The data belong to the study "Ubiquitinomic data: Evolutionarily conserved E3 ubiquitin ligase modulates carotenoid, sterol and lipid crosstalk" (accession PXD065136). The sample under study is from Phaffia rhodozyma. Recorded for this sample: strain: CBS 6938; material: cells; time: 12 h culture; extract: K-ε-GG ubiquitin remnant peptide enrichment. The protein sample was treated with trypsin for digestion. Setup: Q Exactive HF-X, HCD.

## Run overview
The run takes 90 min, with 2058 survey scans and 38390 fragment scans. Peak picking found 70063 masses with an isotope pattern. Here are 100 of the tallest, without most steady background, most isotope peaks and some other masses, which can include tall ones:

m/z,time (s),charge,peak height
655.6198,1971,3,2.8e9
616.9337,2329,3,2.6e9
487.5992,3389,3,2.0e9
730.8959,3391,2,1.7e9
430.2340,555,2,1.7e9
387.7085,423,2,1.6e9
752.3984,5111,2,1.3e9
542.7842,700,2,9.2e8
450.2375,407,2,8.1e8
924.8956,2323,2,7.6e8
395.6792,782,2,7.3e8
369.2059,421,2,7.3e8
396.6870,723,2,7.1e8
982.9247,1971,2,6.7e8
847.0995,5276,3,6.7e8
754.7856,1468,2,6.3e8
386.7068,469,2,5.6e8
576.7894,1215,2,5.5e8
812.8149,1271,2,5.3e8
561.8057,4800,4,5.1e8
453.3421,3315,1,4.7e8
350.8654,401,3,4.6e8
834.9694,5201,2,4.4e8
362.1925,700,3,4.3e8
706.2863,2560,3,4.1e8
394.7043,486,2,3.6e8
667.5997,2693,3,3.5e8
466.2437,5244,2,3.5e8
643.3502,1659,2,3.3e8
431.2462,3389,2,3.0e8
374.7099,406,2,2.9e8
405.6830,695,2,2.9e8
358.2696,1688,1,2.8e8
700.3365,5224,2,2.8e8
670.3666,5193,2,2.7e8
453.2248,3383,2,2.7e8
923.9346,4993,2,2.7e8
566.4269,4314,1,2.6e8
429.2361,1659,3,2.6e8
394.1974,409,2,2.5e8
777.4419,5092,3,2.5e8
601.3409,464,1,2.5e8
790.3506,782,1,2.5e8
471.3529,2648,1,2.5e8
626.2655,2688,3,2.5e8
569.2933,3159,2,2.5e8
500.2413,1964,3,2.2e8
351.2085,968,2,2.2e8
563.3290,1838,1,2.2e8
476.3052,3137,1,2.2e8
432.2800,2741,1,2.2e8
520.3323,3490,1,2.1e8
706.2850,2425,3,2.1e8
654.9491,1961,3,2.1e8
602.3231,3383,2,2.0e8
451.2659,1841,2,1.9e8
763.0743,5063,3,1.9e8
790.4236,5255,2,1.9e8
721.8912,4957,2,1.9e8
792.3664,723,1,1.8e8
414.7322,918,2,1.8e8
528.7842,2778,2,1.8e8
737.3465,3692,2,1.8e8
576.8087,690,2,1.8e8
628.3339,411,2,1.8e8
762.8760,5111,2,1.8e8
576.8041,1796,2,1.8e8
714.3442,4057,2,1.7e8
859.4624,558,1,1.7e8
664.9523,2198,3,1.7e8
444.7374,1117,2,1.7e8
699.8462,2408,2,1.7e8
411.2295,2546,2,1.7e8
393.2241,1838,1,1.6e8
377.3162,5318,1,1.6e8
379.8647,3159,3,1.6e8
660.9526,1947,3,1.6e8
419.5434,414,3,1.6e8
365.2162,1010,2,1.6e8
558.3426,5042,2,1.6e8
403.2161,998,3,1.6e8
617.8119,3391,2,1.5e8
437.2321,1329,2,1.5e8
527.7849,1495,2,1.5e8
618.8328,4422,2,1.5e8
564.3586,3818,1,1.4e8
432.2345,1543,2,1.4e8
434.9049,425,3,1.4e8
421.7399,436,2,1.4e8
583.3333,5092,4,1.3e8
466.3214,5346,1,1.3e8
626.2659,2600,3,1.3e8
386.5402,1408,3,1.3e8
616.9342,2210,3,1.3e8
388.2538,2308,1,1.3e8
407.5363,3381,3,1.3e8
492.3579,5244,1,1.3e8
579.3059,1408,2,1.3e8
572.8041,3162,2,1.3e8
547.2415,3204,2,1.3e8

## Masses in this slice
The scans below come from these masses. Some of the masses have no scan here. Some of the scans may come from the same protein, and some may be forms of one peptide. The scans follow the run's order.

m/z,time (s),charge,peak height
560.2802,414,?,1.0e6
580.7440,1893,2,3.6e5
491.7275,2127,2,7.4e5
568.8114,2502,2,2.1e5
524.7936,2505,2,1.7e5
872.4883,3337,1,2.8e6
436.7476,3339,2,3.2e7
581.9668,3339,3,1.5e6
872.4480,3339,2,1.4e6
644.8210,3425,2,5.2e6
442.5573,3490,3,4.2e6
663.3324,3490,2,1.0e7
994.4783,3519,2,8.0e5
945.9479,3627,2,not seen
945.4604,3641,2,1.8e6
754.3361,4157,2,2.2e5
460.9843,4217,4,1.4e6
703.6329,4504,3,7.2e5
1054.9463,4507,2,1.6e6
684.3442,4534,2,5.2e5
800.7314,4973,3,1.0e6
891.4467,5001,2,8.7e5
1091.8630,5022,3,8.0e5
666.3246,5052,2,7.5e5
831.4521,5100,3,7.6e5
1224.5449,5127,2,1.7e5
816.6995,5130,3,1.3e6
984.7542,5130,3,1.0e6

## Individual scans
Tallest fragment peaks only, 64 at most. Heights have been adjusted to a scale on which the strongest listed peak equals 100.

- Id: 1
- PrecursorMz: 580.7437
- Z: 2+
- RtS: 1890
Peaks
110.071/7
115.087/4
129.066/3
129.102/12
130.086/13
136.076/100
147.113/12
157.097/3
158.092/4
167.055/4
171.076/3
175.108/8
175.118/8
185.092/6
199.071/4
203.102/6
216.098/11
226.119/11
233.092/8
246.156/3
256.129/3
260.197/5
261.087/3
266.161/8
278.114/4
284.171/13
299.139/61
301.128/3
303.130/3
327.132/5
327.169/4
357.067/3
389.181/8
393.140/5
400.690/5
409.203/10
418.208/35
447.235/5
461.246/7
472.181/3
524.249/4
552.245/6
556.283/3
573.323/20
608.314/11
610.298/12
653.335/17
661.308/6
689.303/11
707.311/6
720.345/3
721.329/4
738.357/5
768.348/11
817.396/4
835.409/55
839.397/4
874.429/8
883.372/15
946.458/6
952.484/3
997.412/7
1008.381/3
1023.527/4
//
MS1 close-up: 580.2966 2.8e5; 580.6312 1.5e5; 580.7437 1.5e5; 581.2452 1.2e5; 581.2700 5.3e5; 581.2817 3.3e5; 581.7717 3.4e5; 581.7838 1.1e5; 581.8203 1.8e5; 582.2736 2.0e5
Best match: YNDC(cam)FNTAR
ID confidence: very high
Other possibilities: n/a
Peaks accounted for: 175.118 -> y1 +R, 246.156 -> y2 +A, 461.246 -> y4 +NT, 608.314 -> y5 +F, 768.348 -> y6 +C(cam), 883.372 -> y7 +D, 997.412 -> y8 +N, 278.114 -> b2 +YN, 393.140 -> b3 +D, 158.092 -> y1-NH3, 261.087 -> b2-NH3, 136.076 -> immonium Y

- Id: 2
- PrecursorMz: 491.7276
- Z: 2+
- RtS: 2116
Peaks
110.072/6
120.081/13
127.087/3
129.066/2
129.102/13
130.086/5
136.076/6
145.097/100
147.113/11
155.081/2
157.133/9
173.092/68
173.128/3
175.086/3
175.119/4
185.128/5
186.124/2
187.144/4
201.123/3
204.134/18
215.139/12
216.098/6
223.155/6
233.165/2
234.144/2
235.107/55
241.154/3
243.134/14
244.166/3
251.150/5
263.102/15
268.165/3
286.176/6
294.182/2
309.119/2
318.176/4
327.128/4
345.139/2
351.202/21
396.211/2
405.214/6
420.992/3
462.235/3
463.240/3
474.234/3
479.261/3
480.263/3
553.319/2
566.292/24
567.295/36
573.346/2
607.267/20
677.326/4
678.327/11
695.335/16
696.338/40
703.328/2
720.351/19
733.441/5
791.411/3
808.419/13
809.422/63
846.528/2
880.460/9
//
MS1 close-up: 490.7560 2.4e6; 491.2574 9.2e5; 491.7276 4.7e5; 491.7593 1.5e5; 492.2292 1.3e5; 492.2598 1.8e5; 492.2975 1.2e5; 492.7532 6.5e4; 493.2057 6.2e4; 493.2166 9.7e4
Best match: DFLDSSNGK
ID confidence: very high
Other possibilities: n/a
Peaks accounted for: 147.113 -> y1 +K, 204.134 -> y2 +G, 318.176 -> y3 +N, 607.267 -> y6 +DSS, 720.351 -> y7 +L, 263.102 -> b2 +DF, 129.102 -> y1-H2O, 130.086 -> y1-NH3, 186.124 -> y2-H2O, 474.234 -> y5-H2O, 703.328 -> y7-NH3, 235.107 -> a2, 120.081 -> immonium F
Likely interfering peptide: TALESQFGK (2+), giving 173.092 -> b2, 286.176 -> b3, 351.202 -> y3, 479.261 -> y4, 566.292 -> y5, 695.335 -> y6, 808.419 -> y7

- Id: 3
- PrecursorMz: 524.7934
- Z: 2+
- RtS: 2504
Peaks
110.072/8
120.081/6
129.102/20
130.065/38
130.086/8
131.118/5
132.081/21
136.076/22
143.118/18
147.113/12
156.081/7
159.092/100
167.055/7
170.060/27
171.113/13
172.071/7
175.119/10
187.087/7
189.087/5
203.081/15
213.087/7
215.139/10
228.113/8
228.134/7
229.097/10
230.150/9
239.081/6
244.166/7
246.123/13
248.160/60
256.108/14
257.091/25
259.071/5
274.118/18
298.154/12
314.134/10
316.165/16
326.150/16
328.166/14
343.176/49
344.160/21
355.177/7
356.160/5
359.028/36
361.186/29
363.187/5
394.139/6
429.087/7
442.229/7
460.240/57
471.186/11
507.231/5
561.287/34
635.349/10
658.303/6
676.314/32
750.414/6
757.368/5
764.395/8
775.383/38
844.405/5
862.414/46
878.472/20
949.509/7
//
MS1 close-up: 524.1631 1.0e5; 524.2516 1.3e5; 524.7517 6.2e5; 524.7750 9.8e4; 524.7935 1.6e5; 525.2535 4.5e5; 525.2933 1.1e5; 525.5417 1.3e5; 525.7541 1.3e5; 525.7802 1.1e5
Best match: VAGANTAGFIK
ID confidence: moderate
Other possibilities: n/a
Peaks accounted for: 147.113 -> y1 +K, 750.414 -> y7, 878.472 -> y9 +GA, 949.509 -> y10 +A, 171.113 -> b2 +VA, 228.134 -> b3 +G, 129.102 -> y1-H2O, 130.086 -> y1-NH3, 143.118 -> a2, 120.081 -> immonium F

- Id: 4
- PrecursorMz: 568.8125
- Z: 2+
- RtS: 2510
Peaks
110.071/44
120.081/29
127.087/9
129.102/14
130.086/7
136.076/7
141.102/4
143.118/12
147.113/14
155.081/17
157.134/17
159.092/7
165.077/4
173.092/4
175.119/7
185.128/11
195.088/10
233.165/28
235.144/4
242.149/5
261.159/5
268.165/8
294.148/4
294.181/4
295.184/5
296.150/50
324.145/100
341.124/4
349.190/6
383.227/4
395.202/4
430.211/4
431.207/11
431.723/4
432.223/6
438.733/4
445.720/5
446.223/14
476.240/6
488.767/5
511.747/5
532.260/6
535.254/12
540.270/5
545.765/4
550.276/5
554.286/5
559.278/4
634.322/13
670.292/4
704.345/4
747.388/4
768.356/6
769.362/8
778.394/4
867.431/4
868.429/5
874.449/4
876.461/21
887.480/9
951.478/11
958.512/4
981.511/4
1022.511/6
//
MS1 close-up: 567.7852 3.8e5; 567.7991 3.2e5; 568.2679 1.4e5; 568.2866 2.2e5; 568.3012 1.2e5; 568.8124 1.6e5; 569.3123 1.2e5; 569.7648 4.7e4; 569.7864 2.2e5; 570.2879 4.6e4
Best match: FIK(gg)VADAMK
ID confidence: very high
Other possibilities: n/a
Peaks accounted for: 147.113 -> y1 +K, 349.190 -> y3 +AM, 535.254 -> y5 +AD, 634.322 -> y6 +V, 876.461 -> y7 +K(gg), 438.733 -> y7²⁺, 261.159 -> b2 +FI, 129.102 -> y1-H2O, 130.086 -> y1-NH3, 233.165 -> a2, 120.081 -> immonium F

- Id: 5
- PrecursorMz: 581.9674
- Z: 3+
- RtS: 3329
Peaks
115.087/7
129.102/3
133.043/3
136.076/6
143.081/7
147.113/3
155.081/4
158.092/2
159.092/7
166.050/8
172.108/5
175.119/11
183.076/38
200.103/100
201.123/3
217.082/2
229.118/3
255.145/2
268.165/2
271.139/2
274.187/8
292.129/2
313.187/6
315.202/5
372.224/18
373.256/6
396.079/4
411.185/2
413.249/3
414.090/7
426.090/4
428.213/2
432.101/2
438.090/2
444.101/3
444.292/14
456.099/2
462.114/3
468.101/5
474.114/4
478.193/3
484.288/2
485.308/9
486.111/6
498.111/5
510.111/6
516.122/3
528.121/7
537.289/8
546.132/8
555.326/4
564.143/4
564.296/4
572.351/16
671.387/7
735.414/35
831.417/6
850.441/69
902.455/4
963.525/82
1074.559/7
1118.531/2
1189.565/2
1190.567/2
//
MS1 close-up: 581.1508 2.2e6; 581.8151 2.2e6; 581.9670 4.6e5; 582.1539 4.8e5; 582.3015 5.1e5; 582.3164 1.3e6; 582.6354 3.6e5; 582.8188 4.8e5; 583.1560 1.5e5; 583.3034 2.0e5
Best match: AAAK(gg)VASEAC(cam)WLGPAK
ID confidence: high
Other possibilities: n/a
Peaks accounted for: 147.113 -> y1 +K, 315.202 -> y3 +PA, 372.224 -> y4 +G, 485.308 -> y5 +L, 671.387 -> y6 +W, 831.417 -> y7 +C(cam), 902.455 -> y8 +A, 1118.531 -> y10 +SE, 1189.565 -> y11 +A, 143.081 -> b2 +AA, 555.326 -> b5 +AK(gg)V, 129.102 -> y1-H2O, 201.123 -> y2-NH3, 115.087 -> a2, 133.043 -> immonium C(cam), 159.092 -> immonium W, 1190.567 -> y11 isotope
Likely interfering peptide: AQIDYQAVVR (2+), giving 175.119 -> y1, 200.103 -> b2, 274.187 -> y2, 313.187 -> b3, 373.256 -> y3, 428.213 -> b4, 444.292 -> y4, 572.351 -> y5, 735.414 -> y6, 850.441 -> y7, 963.525 -> y8

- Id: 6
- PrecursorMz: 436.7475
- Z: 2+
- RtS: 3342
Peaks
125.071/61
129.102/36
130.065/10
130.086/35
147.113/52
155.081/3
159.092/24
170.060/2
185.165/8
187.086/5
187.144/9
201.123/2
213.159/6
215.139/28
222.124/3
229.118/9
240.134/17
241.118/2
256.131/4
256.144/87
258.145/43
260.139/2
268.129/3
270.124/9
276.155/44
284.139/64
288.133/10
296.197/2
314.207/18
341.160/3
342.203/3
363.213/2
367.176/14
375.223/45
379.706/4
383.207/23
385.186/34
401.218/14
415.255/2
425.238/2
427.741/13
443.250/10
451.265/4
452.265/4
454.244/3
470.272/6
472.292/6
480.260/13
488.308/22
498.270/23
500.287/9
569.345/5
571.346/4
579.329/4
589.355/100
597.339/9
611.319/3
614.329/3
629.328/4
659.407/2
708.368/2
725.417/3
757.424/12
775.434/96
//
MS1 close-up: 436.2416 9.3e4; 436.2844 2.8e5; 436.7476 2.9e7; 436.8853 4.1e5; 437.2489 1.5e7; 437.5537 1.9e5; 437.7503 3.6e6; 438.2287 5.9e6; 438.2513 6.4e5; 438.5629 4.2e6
Best match: PWTLVEK
ID confidence: very high
Other possibilities: n/a
Peaks accounted for: 147.113 -> y1 +K, 276.155 -> y2 +E, 375.223 -> y3 +V, 488.308 -> y4 +L, 589.355 -> y5 +T, 775.434 -> y6 +W, 284.139 -> b2 +PW, 385.186 -> b3 +T, 498.270 -> b4 +L, 597.339 -> b5 +V, 129.102 -> y1-H2O, 130.086 -> y1-NH3, 258.145 -> y2-H2O, 571.346 -> y5-H2O, 757.424 -> y6-H2O, 379.706 -> y6-NH3²⁺, 367.176 -> b3-H2O, 480.260 -> b4-H2O, 579.329 -> b5-H2O, 708.368 -> b6-H2O, 256.144 -> a2, 470.272 -> a4, 569.345 -> a5, 427.741 -> parent-H2O²⁺, 185.165 -> internal-LV-CO, 187.144 -> internal-TL-CO, 201.123 -> internal-VE-CO, 213.159 -> internal-LV, 215.139 -> internal-TL, 229.118 -> internal-VE, 260.139 -> internal-WT-CO, 270.124 -> internal-WT-H2O, 288.133 -> internal-WT, 296.197 -> internal-TLV-H2O, 314.207 -> internal-TLV, 342.203 -> internal-LVE, 383.207 -> internal-WTL-H2O, 401.218 -> internal-WTL, 443.250 -> internal-TLVE, 500.287 -> internal-WTLV, 159.092 -> immonium W

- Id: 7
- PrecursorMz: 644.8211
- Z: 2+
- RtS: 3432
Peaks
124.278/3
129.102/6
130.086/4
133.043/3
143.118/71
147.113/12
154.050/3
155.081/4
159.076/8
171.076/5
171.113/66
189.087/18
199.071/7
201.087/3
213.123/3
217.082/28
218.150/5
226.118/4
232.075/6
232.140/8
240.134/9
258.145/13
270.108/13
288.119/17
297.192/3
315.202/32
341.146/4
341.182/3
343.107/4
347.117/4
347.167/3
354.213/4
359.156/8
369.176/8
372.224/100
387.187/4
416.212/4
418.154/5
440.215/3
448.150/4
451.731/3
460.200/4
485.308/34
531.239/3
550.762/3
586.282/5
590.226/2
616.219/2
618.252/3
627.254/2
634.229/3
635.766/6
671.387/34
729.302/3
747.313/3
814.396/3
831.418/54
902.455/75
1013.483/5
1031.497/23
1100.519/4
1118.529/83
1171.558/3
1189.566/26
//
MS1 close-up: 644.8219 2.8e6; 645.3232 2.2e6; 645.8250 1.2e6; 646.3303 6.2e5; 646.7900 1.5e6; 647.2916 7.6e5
Against scan 5, the neutral mass is about 455.25 Da lighter. Recurring here: that scan's y3, y4, y5, y6, y7, y8, y10 and y11.
Best match: VASEAC(cam)WLGPAK
ID confidence: very high
Other possibilities: n/a
Peaks accounted for: 147.113 -> y1 +K, 218.150 -> y2 +A, 315.202 -> y3 +P, 372.224 -> y4 +G, 485.308 -> y5 +L, 671.387 -> y6 +W, 831.418 -> y7 +C(cam), 416.212 -> y7²⁺, 902.455 -> y8 +A, 451.731 -> y8²⁺, 1031.497 -> y9 +E, 1118.529 -> y10 +S, 1189.566 -> y11 +A, 171.113 -> b2 +VA, 258.145 -> b3 +S, 387.187 -> b4 +E, 618.252 -> b6 +AC(cam), 129.102 -> y1-H2O, 130.086 -> y1-NH3, 297.192 -> y3-H2O, 354.213 -> y4-H2O, 814.396 -> y7-NH3, 1013.483 -> y9-H2O, 1100.519 -> y10-H2O, 550.762 -> y10-H2O²⁺, 1171.558 -> y11-H2O, 586.282 -> y11-H2O²⁺, 240.134 -> b3-H2O, 369.176 -> b4-H2O, 440.215 -> b5-H2O, 143.118 -> a2, 155.081 -> internal-GP, 159.076 -> internal-AS, 189.087 -> internal-SE-CO, 199.071 -> internal-SE-H2O, 201.087 -> internal-EA, 217.082 -> internal-SE, 226.118 -> internal-GPA, 232.075 -> internal-AC(cam), 270.108 -> internal-ASE-H2O, 288.119 -> internal-ASE, 347.117 -> internal-C(cam)W, 359.156 -> internal-ASEA, 418.154 -> internal-AC(cam)W, 448.150 -> internal-SEAC(cam), 460.200 -> internal-C(cam)WL, 531.239 -> internal-AC(cam)WL, 133.043 -> immonium C(cam)

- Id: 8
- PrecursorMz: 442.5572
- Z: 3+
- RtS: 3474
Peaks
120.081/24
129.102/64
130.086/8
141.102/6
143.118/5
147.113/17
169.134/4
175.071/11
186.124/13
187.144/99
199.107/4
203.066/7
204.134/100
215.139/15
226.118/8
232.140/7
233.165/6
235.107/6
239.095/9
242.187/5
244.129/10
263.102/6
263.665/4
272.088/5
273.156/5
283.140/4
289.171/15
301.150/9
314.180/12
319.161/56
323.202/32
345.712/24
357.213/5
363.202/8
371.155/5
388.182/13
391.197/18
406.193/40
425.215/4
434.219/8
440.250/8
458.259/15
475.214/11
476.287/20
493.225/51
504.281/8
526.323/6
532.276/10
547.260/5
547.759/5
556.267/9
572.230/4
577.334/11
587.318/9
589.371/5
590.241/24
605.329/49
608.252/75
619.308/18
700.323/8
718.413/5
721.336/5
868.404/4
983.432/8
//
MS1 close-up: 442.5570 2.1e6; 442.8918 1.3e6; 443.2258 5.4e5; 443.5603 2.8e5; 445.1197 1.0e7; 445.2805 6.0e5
Best match: TLKDFLDSSN(deam)GK
ID confidence: very high
Other possibilities: n/a
Peaks accounted for: 147.113 -> y1 +K, 204.134 -> y2 +G, 319.161 -> y3 +N(deam), 406.193 -> y4 +S, 493.225 -> y5 +S, 608.252 -> y6 +D, 721.336 -> y7 +L, 868.404 -> y8 +F, 983.432 -> y9 +D, 556.267 -> y10²⁺ +K, 215.139 -> b2 +TL, 458.259 -> b4 +KD, 605.329 -> b5 +F, 718.413 -> b6 +L, 129.102 -> y1-H2O, 130.086 -> y1-NH3, 186.124 -> y2-H2O, 301.150 -> y3-H2O, 388.182 -> y4-H2O, 475.214 -> y5-H2O, 590.241 -> y6-H2O, 547.260 -> y10-H2O²⁺, 547.759 -> y10-NH3²⁺, 440.250 -> b4-H2O, 587.318 -> b5-H2O, 187.144 -> a2, 577.334 -> a5, 175.071 -> internal-SS, 203.066 -> internal-DS, 235.107 -> internal-DF-CO, 242.187 -> internal-LK, 244.129 -> internal-KD, 263.102 -> internal-DF, 357.213 -> internal-LKD, 391.197 -> internal-KDF, 504.281 -> internal-LKDF, 120.081 -> immonium F

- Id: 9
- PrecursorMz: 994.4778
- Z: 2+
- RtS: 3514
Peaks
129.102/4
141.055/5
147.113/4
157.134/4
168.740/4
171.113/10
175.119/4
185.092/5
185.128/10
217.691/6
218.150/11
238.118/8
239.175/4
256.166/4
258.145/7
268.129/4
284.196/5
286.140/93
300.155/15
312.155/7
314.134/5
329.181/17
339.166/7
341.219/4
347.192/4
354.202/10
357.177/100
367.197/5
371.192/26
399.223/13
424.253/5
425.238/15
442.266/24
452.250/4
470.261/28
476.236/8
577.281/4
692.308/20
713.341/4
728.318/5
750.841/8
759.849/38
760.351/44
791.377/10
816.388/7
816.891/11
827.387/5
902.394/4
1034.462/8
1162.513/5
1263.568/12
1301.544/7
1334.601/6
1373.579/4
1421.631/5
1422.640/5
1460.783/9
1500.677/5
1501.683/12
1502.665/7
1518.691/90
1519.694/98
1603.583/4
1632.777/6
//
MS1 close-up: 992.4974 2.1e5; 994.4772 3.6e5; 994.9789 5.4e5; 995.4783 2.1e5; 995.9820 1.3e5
Best match: ADVALPSATQNEVSEEEAK
ID confidence: very high
Other possibilities: n/a
Peaks accounted for: 147.113 -> y1 +K, 218.150 -> y2 +A, 347.192 -> y3 +E, 476.236 -> y4 +E, 692.308 -> y6 +SE, 791.377 -> y7 +V, 1034.462 -> y9 +NE, 1162.513 -> y10 +Q, 1263.568 -> y11 +T, 1334.601 -> y12 +A, 1421.631 -> y13 +S, 1518.691 -> y14 +P, 759.849 -> y14²⁺, 816.388 -> y15²⁺ +L, 286.140 -> b3 +ADV, 357.177 -> b4 +A, 470.261 -> b5 +L, 129.102 -> y1-H2O, 329.181 -> y3-H2O, 1500.677 -> y14-H2O, 750.841 -> y14-H2O²⁺, 268.129 -> b3-H2O, 339.166 -> b4-H2O, 452.250 -> b5-H2O, 258.145 -> a3, 442.266 -> a5, 157.134 -> internal-AL-CO, 171.113 -> internal-VA, 185.092 -> internal-PS, 185.128 -> internal-AL, 284.196 -> internal-VAL, 399.223 -> internal-DVAL, 760.351 -> y14²⁺ isotope, 816.891 -> y15²⁺ isotope, 1422.640 -> y13 isotope, 1519.694 -> y14 isotope

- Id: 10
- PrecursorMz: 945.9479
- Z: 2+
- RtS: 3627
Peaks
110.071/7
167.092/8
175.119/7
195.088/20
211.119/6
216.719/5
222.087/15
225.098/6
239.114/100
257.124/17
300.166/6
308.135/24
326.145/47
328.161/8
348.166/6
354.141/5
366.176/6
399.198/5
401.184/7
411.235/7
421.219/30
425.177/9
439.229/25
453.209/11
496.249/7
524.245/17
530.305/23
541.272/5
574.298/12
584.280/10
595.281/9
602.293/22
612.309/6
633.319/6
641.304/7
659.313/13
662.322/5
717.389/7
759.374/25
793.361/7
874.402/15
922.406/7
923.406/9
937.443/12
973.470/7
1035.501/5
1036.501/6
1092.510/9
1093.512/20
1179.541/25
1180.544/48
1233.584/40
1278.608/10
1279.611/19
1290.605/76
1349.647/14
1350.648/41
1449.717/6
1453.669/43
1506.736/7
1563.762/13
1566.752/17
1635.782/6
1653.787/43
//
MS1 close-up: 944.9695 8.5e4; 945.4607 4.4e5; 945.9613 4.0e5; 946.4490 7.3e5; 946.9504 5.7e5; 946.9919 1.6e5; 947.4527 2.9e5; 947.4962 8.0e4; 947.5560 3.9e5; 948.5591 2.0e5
Best match: no peptide assigned

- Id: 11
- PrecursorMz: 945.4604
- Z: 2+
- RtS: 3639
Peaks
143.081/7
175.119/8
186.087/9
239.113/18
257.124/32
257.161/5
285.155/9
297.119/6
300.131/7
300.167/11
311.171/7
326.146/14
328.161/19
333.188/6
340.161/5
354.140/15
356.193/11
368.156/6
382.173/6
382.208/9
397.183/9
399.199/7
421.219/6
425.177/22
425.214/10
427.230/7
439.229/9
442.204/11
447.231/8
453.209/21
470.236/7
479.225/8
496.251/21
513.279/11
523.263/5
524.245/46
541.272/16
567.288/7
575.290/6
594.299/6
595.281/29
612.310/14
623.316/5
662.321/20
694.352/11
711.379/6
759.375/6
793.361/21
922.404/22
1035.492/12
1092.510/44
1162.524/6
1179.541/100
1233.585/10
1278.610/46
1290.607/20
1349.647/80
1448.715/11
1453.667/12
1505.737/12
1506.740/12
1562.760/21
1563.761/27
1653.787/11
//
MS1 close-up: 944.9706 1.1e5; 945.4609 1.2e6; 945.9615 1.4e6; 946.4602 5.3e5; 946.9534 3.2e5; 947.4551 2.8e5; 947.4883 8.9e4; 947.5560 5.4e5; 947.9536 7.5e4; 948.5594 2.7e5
Best match: AANAGGVAVSGLEMSQNSAR
ID confidence: very high
Other possibilities: n/a
Peaks accounted for: 175.119 -> y1 +R, 333.188 -> y3 +SA, 447.231 -> y4 +N, 575.290 -> y5 +Q, 662.321 -> y6 +S, 793.361 -> y7 +M, 922.404 -> y8 +E, 1035.492 -> y9 +L, 1092.510 -> y10 +G, 1179.541 -> y11 +S, 1278.610 -> y12 +V, 1349.647 -> y13 +A, 1448.715 -> y14 +V, 1505.737 -> y15 +G, 1562.760 -> y16 +G, 143.081 -> b2 +AA, 257.124 -> b3 +N, 328.161 -> b4 +A, 442.204 -> b6 +GG, 541.272 -> b7 +V, 612.310 -> b8 +A, 711.379 -> b9 +V, 1162.524 -> y11-NH3, 239.113 -> b3-H2O, 368.156 -> b5-NH3, 425.177 -> b6-NH3, 523.263 -> b7-H2O, 524.245 -> b7-NH3, 594.299 -> b8-H2O, 595.281 -> b8-NH3, 694.352 -> b9-NH3, 300.167 -> a4, 513.279 -> a7, 186.087 -> internal-AN, 285.155 -> internal-AGGV, 300.131 -> internal-NAGG, 1506.740 -> y15 isotope, 1563.761 -> y16 isotope

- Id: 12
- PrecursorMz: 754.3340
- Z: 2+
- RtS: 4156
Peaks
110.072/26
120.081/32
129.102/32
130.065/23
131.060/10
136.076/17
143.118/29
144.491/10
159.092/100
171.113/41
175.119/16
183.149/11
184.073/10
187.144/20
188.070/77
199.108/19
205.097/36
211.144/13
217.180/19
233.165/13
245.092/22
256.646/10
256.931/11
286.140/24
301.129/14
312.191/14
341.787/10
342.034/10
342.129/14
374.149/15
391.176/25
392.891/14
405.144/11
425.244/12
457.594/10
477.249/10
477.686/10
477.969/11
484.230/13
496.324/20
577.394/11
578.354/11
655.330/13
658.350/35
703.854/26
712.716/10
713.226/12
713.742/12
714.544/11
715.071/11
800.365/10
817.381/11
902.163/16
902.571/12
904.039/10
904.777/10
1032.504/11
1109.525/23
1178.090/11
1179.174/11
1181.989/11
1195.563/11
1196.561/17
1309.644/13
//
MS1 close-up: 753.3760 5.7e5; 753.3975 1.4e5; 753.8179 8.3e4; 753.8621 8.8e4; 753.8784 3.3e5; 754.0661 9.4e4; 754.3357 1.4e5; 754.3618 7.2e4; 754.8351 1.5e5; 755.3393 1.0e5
Best match: VADAM(ox)K(gg)AQGDWW
ID confidence: high
Other possibilities: n/a
Peaks accounted for: 205.097 -> y1 +W, 391.176 -> y2 +W, 171.113 -> b2 +VA, 286.140 -> b3 +D, 817.381 -> b7, 800.365 -> b7-NH3, 143.118 -> a2, 405.144 -> internal-ADAM(ox), 159.092 -> immonium W

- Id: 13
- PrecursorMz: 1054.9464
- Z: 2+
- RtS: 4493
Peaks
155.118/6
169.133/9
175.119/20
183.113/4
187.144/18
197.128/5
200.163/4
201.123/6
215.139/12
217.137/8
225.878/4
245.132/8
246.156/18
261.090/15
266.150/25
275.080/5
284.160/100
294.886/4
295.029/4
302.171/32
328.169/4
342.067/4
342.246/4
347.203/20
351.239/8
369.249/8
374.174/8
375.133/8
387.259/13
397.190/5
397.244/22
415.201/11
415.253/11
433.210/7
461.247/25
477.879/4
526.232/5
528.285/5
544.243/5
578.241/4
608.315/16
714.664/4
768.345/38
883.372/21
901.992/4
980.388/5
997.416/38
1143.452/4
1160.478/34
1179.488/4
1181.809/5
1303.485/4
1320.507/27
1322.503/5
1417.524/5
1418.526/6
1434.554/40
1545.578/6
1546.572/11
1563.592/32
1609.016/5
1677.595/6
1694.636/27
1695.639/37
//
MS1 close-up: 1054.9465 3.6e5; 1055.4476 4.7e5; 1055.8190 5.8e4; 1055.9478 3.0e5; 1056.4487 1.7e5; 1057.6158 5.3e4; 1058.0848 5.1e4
Compared with scan 1, the neutral mass is about 948.41 Da heavier. Recurring here: scan 1's y1, y2, y4, y5, y6, y7 and y8.
Best match: LSTIMENC(cam)YNDC(cam)FNTAR
ID confidence: very high
Other possibilities: n/a
Peaks accounted for: 175.119 -> y1 +R, 246.156 -> y2 +A, 347.203 -> y3 +T, 461.247 -> y4 +N, 608.315 -> y5 +F, 768.345 -> y6 +C(cam), 883.372 -> y7 +D, 997.416 -> y8 +N, 1160.478 -> y9 +Y, 1320.507 -> y10 +C(cam), 1434.554 -> y11 +N, 1563.592 -> y12 +E, 1694.636 -> y13 +M, 201.123 -> b2 +LS, 302.171 -> b3 +T, 415.253 -> b4 +I, 980.388 -> y8-NH3, 1143.452 -> y9-NH3, 1303.485 -> y10-NH3, 1417.524 -> y11-NH3, 1545.578 -> y12-H2O, 1546.572 -> y12-NH3, 1677.595 -> y13-NH3, 183.113 -> b2-H2O, 284.160 -> b3-H2O, 397.244 -> b4-H2O, 528.285 -> b5-H2O, 387.259 -> a4, 187.144 -> internal-TI-CO, 197.128 -> internal-TI-H2O, 215.139 -> internal-TI, 217.137 -> internal-IM-CO, 245.132 -> internal-IM, 261.090 -> internal-ME, 275.080 -> internal-NC(cam), 374.174 -> internal-IME, 375.133 -> internal-MEN, 433.210 -> internal-STIM, 1418.526 -> y11-NH3 isotope, 1695.639 -> y13 isotope

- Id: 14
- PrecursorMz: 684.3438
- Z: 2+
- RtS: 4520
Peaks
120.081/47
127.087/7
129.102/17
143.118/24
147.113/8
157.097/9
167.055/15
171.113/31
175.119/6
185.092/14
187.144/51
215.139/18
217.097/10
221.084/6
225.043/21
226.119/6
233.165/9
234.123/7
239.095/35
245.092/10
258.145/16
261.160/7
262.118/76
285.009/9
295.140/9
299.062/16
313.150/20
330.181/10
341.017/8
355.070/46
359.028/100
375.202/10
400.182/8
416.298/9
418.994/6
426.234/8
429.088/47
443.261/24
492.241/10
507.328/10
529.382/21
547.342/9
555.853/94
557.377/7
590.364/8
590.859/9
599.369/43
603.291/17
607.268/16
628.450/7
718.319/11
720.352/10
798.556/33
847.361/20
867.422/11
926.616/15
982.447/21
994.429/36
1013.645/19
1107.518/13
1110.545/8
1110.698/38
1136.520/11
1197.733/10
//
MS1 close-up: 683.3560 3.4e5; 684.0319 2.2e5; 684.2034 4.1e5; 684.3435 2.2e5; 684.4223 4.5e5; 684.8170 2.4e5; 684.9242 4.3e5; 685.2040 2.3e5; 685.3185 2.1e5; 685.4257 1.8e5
Best match: (carb)-TLKDFLDSSNGK
ID confidence: very low
Other possibilities: n/a
Peaks accounted for: 147.113 -> y1 +K, 492.241 -> y5, 607.268 -> y6 +D, 720.352 -> y7 +L, 867.422 -> y8 +F, 982.447 -> y9 +D, 1110.545 -> y10 +K, 258.145 -> b2 +(carb)-TL, 129.102 -> y1-H2O, 120.081 -> immonium F

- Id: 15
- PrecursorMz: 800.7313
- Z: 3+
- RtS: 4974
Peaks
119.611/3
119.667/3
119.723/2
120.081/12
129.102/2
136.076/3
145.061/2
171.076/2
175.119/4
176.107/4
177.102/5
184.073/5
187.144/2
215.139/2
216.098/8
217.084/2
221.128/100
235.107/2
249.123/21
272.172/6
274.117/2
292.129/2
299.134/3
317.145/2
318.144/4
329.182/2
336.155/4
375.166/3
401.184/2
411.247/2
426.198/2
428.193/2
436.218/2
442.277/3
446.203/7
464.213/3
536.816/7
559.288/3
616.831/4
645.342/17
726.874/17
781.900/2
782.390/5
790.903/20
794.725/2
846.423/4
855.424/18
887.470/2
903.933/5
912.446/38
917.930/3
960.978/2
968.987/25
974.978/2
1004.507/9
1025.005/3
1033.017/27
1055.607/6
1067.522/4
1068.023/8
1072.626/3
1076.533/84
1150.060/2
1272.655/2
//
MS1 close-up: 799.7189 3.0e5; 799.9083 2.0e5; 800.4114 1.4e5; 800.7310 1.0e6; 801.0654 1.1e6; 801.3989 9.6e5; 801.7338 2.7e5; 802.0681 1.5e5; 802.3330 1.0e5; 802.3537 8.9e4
Best match: TFSGALNEQYGC(cam)PSTFLVRPR
ID confidence: very high
Other possibilities: n/a
Peaks accounted for: 175.119 -> y1 +R, 272.172 -> y2 +P, 1072.626 -> y9, 536.816 -> y9²⁺, 616.831 -> y10²⁺ +C(cam), 645.342 -> y11²⁺ +G, 726.874 -> y12²⁺ +Y, 790.903 -> y13²⁺ +Q, 855.424 -> y14²⁺ +E, 912.446 -> y15²⁺ +N, 968.987 -> y16²⁺ +L, 1004.507 -> y17²⁺ +A, 1033.017 -> y18²⁺ +G, 1076.533 -> y19²⁺ +S, 1150.060 -> y20²⁺ +F, 249.123 -> b2 +TF, 336.155 -> b3 +S, 464.213 -> b5 +GA, 411.247 -> y3-NH3, 1055.607 -> y9-NH3, 1272.655 -> y11-NH3, 781.900 -> y13-H2O²⁺, 782.390 -> y13-NH3²⁺, 846.423 -> y14-H2O²⁺, 903.933 -> y15-NH3²⁺, 1067.522 -> y19-H2O²⁺, 1068.023 -> y19-NH3²⁺, 318.144 -> b3-H2O, 375.166 -> b4-H2O, 446.203 -> b5-H2O, 559.288 -> b6-H2O, 221.128 -> a2, 436.218 -> a5, 794.725 -> parent-H2O³⁺, 145.061 -> internal-SG, 216.098 -> internal-SGA, 235.107 -> internal-FS, 292.129 -> internal-QY, 329.182 -> internal-SGAL, 120.081 -> immonium F, 136.076 -> immonium Y

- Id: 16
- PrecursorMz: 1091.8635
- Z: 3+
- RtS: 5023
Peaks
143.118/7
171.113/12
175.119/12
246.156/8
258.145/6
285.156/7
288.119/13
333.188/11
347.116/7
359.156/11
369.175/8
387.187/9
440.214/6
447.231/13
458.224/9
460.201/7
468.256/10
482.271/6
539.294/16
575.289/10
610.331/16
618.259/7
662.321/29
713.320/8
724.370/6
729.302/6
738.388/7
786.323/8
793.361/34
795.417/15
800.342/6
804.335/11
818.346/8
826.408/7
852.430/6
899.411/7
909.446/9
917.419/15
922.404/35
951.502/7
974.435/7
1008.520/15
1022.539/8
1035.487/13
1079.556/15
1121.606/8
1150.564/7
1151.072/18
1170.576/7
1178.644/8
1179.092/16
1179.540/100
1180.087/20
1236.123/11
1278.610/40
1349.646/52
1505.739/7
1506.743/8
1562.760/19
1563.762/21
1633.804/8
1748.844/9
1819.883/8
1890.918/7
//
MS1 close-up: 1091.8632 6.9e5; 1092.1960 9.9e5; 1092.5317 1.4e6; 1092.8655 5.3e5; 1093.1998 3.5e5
Compared with scan 11, the neutral mass is about 1383.66 Da heavier. Recurring here: scan 11's y7, y8, y9, y11, y12, y13, y15 and y16.
Best match: VASEAC(cam)WLGPAK(gg)AANAGGVAVSGLEMSQNSAR
ID confidence: very high
Other possibilities: n/a
Peaks accounted for: 175.119 -> y1 +R, 246.156 -> y2 +A, 333.188 -> y3 +S, 447.231 -> y4 +N, 575.289 -> y5 +Q, 662.321 -> y6 +S, 793.361 -> y7 +M, 922.404 -> y8 +E, 1035.487 -> y9 +L, 1179.540 -> y11 +SG, 1278.610 -> y12 +V, 1349.646 -> y13 +A, 1505.739 -> y15 +GV, 1562.760 -> y16 +G, 1633.804 -> y17 +A, 1150.564 -> y23²⁺, 1179.092 -> y24²⁺ +G, 171.113 -> b2 +VA, 258.145 -> b3 +S, 387.187 -> b4 +E, 458.224 -> b5 +A, 618.259 -> b6 +C(cam), 804.335 -> b7 +W, 917.419 -> b8 +L, 974.435 -> b9 +G, 1170.576 -> y24-NH3²⁺, 369.175 -> b4-H2O, 440.214 -> b5-H2O, 786.323 -> b7-H2O, 899.411 -> b8-H2O, 143.118 -> a2, 285.156 -> internal-AGGV, 288.119 -> internal-ASE, 347.116 -> internal-C(cam)W, 359.156 -> internal-ASEA, 460.201 -> internal-C(cam)WL, 468.256 -> internal-GPAK(gg), 482.271 -> internal-PAK(gg)A, 1151.072 -> y23²⁺ isotope, 1506.743 -> y15 isotope, 1563.762 -> y16 isotope

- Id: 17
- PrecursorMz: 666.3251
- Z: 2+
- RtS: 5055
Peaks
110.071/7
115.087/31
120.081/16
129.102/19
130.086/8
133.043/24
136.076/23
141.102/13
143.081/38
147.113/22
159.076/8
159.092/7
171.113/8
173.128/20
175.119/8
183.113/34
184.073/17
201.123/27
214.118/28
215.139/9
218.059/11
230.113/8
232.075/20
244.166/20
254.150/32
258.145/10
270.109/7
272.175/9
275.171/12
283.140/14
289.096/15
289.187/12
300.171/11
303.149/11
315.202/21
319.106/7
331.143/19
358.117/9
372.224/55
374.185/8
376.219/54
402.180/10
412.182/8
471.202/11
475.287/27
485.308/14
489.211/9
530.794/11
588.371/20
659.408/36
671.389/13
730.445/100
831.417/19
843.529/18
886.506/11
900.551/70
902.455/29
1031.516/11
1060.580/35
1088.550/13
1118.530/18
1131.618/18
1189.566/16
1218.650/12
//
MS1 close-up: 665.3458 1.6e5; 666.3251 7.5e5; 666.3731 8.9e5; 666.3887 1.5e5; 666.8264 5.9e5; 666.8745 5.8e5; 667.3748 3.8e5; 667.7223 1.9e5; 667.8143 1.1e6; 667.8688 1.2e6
Against scan 7, the neutral mass is about 43.01 Da heavier. Shared peaks include that scan's y3, y4, y5, y6, y7, y8, y10 and y11. Moved by the same mass: scan 7's b2 to 214.118.
Best match: (carb)-VASEAC(cam)WLGPAK
ID confidence: high
Other possibilities: n/a
Peaks accounted for: 147.113 -> y1 +K, 315.202 -> y3 +PA, 372.224 -> y4 +G, 485.308 -> y5 +L, 671.389 -> y6 +W, 831.417 -> y7 +C(cam), 902.455 -> y8 +A, 1118.530 -> y10 +SE, 1189.566 -> y11 +A, 143.081 -> b1 +(carb)-V, 214.118 -> b2 +A, 129.102 -> y1-H2O, 130.086 -> y1-NH3, 201.123 -> y2-NH3, 283.140 -> b3-H2O, 412.182 -> b4-H2O, 115.087 -> a1, 133.043 -> immonium C(cam), 159.092 -> immonium W

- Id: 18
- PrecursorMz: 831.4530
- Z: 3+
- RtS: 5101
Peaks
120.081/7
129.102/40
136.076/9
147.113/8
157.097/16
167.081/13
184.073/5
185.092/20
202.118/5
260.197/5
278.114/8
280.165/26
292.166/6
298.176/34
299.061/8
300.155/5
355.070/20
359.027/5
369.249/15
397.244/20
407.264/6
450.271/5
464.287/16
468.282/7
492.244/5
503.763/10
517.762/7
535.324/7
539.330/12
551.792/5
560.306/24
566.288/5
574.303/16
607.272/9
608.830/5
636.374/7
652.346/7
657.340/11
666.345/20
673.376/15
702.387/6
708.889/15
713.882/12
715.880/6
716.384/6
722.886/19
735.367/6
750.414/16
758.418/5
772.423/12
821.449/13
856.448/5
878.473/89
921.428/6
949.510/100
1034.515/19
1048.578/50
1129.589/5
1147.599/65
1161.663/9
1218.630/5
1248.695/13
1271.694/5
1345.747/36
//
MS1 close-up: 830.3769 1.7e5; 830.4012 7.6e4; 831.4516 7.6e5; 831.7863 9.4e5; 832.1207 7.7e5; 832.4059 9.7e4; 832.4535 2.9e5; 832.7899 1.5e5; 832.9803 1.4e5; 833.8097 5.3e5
Best match: KYAEDKDALLPSLVAGANTAGFIK
ID confidence: very high
Other possibilities: n/a
Peaks accounted for: 147.113 -> y1 +K, 260.197 -> y2 +I, 407.264 -> y3 +F, 464.287 -> y4 +G, 535.324 -> y5 +A, 636.374 -> y6 +T, 750.414 -> y7 +N, 821.449 -> y8 +A, 878.473 -> y9 +G, 949.510 -> y10 +A, 1048.578 -> y11 +V, 1161.663 -> y12 +L, 1248.695 -> y13 +S, 1345.747 -> y14 +P, 673.376 -> y14²⁺, 292.166 -> b2 +KY, 492.244 -> b4 +AE, 607.272 -> b5 +D, 735.367 -> b6 +K, 921.428 -> b8 +DA, 1034.515 -> b9 +L, 517.762 -> b9²⁺, 1147.599 -> b10 +L, 574.303 -> b10²⁺, 666.345 -> b12²⁺ +PS, 722.886 -> b13²⁺ +L, 772.423 -> b14²⁺ +V, 129.102 -> y1-H2O, 1129.589 -> b10-H2O, 657.340 -> b12-H2O²⁺, 713.882 -> b13-H2O²⁺, 157.097 -> internal-PS-CO, 167.081 -> internal-PS-H2O, 185.092 -> internal-PS, 280.165 -> internal-LPS-H2O, 298.176 -> internal-LPS, 300.155 -> internal-DAL, 397.244 -> internal-PSLV, 468.282 -> internal-PSLVA, 120.081 -> immonium F, 136.076 -> immonium Y

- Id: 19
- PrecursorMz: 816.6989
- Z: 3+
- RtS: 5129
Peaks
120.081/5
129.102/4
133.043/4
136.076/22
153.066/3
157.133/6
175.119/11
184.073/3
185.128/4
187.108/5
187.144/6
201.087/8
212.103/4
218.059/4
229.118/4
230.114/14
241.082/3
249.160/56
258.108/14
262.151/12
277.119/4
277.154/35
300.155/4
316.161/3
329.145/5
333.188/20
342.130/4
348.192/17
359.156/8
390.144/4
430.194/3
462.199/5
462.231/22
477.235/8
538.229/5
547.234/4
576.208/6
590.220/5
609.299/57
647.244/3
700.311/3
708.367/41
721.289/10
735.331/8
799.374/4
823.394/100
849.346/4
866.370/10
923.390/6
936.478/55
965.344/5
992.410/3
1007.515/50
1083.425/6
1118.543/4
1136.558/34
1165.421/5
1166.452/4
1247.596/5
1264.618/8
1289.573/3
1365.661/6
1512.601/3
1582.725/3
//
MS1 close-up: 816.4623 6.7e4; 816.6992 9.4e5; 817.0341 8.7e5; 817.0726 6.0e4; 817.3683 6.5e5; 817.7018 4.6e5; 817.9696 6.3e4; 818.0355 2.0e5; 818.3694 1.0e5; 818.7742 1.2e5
Best match: YIAEGSNMGC(cam)TQEAIDVFEASR
ID confidence: very high
Other possibilities: n/a
Peaks accounted for: 175.119 -> y1 +R, 262.151 -> y2 +S, 333.188 -> y3 +A, 462.231 -> y4 +E, 609.299 -> y5 +F, 708.367 -> y6 +V, 823.394 -> y7 +D, 936.478 -> y8 +I, 1007.515 -> y9 +A, 1136.558 -> y10 +E, 1264.618 -> y11 +Q, 1365.661 -> y12 +T, 1582.725 -> y14 +GC(cam), 277.154 -> b2 +YI, 348.192 -> b3 +A, 477.235 -> b4 +E, 735.331 -> b7 +GSN, 866.370 -> b8 +M, 923.390 -> b9 +G, 1083.425 -> b10 +C(cam), 1512.601 -> b14, 316.161 -> y3-NH3, 1118.543 -> y10-H2O, 1247.596 -> y11-NH3, 849.346 -> b8-NH3, 1166.452 -> b11-H2O, 249.160 -> a2, 157.133 -> internal-IA-CO, 185.128 -> internal-IA, 201.087 -> internal-AE, 212.103 -> internal-TQ-H2O, 218.059 -> internal-GC(cam), 229.118 -> internal-ID, 230.114 -> internal-TQ, 258.108 -> internal-QE, 277.119 -> internal-FE, 300.155 -> internal-AID, 329.145 -> internal-QEA, 359.156 -> internal-TQE, 390.144 -> internal-C(cam)TQ, 430.194 -> internal-TQEA, 120.081 -> immonium F, 133.043 -> immonium C(cam), 136.076 -> immonium Y

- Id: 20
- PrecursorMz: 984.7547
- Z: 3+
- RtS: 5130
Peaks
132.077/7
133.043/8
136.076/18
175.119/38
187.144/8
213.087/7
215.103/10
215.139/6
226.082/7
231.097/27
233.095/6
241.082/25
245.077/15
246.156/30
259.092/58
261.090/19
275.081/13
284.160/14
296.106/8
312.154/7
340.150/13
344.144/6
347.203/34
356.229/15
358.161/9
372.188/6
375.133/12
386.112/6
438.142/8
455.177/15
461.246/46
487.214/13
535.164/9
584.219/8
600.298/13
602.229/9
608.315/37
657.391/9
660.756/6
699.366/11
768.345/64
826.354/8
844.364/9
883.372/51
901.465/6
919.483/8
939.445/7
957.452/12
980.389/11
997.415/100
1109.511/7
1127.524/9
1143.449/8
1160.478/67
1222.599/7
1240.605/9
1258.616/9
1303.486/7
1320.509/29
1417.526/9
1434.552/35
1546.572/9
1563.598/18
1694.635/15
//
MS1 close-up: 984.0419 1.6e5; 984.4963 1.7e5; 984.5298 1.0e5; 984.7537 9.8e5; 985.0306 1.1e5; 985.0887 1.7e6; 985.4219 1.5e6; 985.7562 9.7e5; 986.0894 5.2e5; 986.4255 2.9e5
Against scan 13, the neutral mass is about 843.36 Da heavier. The peaks in common include scan 13's y6, y7, y8, y9, y10, y11, y12 and y13. Moved by the same mass: that scan's b4 to 1258.616 (b10 here).
Best match: EEVDEK(gg)LSTIMENC(cam)YNDC(cam)FNTAR
ID confidence: very high
Other possibilities: n/a
Peaks accounted for: 175.119 -> y1 +R, 246.156 -> y2 +A, 347.203 -> y3 +T, 461.246 -> y4 +N, 608.315 -> y5 +F, 768.345 -> y6 +C(cam), 883.372 -> y7 +D, 997.415 -> y8 +N, 1160.478 -> y9 +Y, 1320.509 -> y10 +C(cam), 660.756 -> y10²⁺, 1434.552 -> y11 +N, 1563.598 -> y12 +E, 1694.635 -> y13 +M, 259.092 -> b2 +EE, 358.161 -> b3 +V, 602.229 -> b5 +DE, 844.364 -> b6 +K(gg), 957.452 -> b7 +L, 1258.616 -> b10 +STI, 980.389 -> y8-NH3, 1143.449 -> y9-NH3, 1303.486 -> y10-NH3, 1417.526 -> y11-NH3, 1546.572 -> y12-NH3, 241.082 -> b2-H2O, 340.150 -> b3-H2O, 455.177 -> b4-H2O, 584.219 -> b5-H2O, 826.354 -> b6-H2O, 939.445 -> b7-H2O, 1127.524 -> b9-H2O, 1240.605 -> b10-H2O, 231.097 -> a2, 187.144 -> internal-TI-CO, 215.103 -> internal-VD, 215.139 -> internal-TI, 233.095 -> internal-ME-CO, 245.077 -> internal-DE, 261.090 -> internal-ME, 275.081 -> internal-NC(cam), 344.144 -> internal-EVD, 356.229 -> internal-K(gg)L, 372.188 -> internal-EK(gg), 375.133 -> internal-MEN, 438.142 -> internal-NC(cam)Y, 487.214 -> internal-DEK(gg), 535.164 -> internal-MENC(cam), 600.298 -> internal-DEK(gg)L, 133.043 -> immonium C(cam), 136.076 -> immonium Y

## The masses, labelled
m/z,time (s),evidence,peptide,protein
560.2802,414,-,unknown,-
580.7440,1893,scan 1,YNDC(cam)FNTAR,gdhA
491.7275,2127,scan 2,DFLDSSNGK,gdhA
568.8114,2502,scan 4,FIK(gg)VADAMK,gdhA
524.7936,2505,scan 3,VAGANTAGFIK (uncertain),"gdhA, if the peptide is right"
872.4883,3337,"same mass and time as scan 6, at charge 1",PWTLVEK,gdhA
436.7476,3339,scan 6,PWTLVEK,gdhA
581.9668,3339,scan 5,AAAK(gg)VASEAC(cam)WLGPAK,gdhA
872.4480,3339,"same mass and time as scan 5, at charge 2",AAAK(gg)VASEAC(cam)WLGPAK,gdhA
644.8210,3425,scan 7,VASEAC(cam)WLGPAK,gdhA
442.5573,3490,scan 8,TLKDFLDSSN(deam)GK,gdhA
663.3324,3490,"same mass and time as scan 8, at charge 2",TLKDFLDSSN(deam)GK,gdhA
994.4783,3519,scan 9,ADVALPSATQNEVSEEEAK,gdhA
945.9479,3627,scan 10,unknown,-
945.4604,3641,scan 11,AANAGGVAVSGLEMSQNSAR,gdhA
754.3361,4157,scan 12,VADAM(ox)K(gg)AQGDWW,gdhA
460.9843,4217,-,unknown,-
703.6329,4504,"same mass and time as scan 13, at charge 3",LSTIMENC(cam)YNDC(cam)FNTAR,gdhA
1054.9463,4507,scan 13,LSTIMENC(cam)YNDC(cam)FNTAR,gdhA
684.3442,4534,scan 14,(carb)-TLKDFLDSSNGK (only a guess),"gdhA, if the peptide is right"
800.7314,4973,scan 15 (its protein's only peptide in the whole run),TFSGALNEQYGC(cam)PSTFLVRPR,WD40 repeat-containing protein (A0A0F7SQG6) (rests on one peptide)
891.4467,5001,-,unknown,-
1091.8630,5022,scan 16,VASEAC(cam)WLGPAK(gg)AANAGGVAVSGLEMSQNSAR,gdhA
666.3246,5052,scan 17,(carb)-VASEAC(cam)WLGPAK,gdhA
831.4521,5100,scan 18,KYAEDKDALLPSLVAGANTAGFIK,gdhA
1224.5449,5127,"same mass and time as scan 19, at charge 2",YIAEGSNMGC(cam)TQEAIDVFEASR,gdhA
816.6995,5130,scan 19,YIAEGSNMGC(cam)TQEAIDVFEASR,gdhA
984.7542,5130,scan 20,EEVDEK(gg)LSTIMENC(cam)YNDC(cam)FNTAR,gdhA

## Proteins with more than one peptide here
- Scans 1, 2, 4, 5, 6, 7, 8, 9, 11, 12, 13, 16, 17, 18, 19 and 20: 15 peptides of Glutamate dehydrogenase (gdhA, C6EVR5, Phaffia rhodozyma). These scans cover residues 280-291, 300-325, 334-391 and 397-455 of its 455 residues. Scans 3 and 14 may belong here too.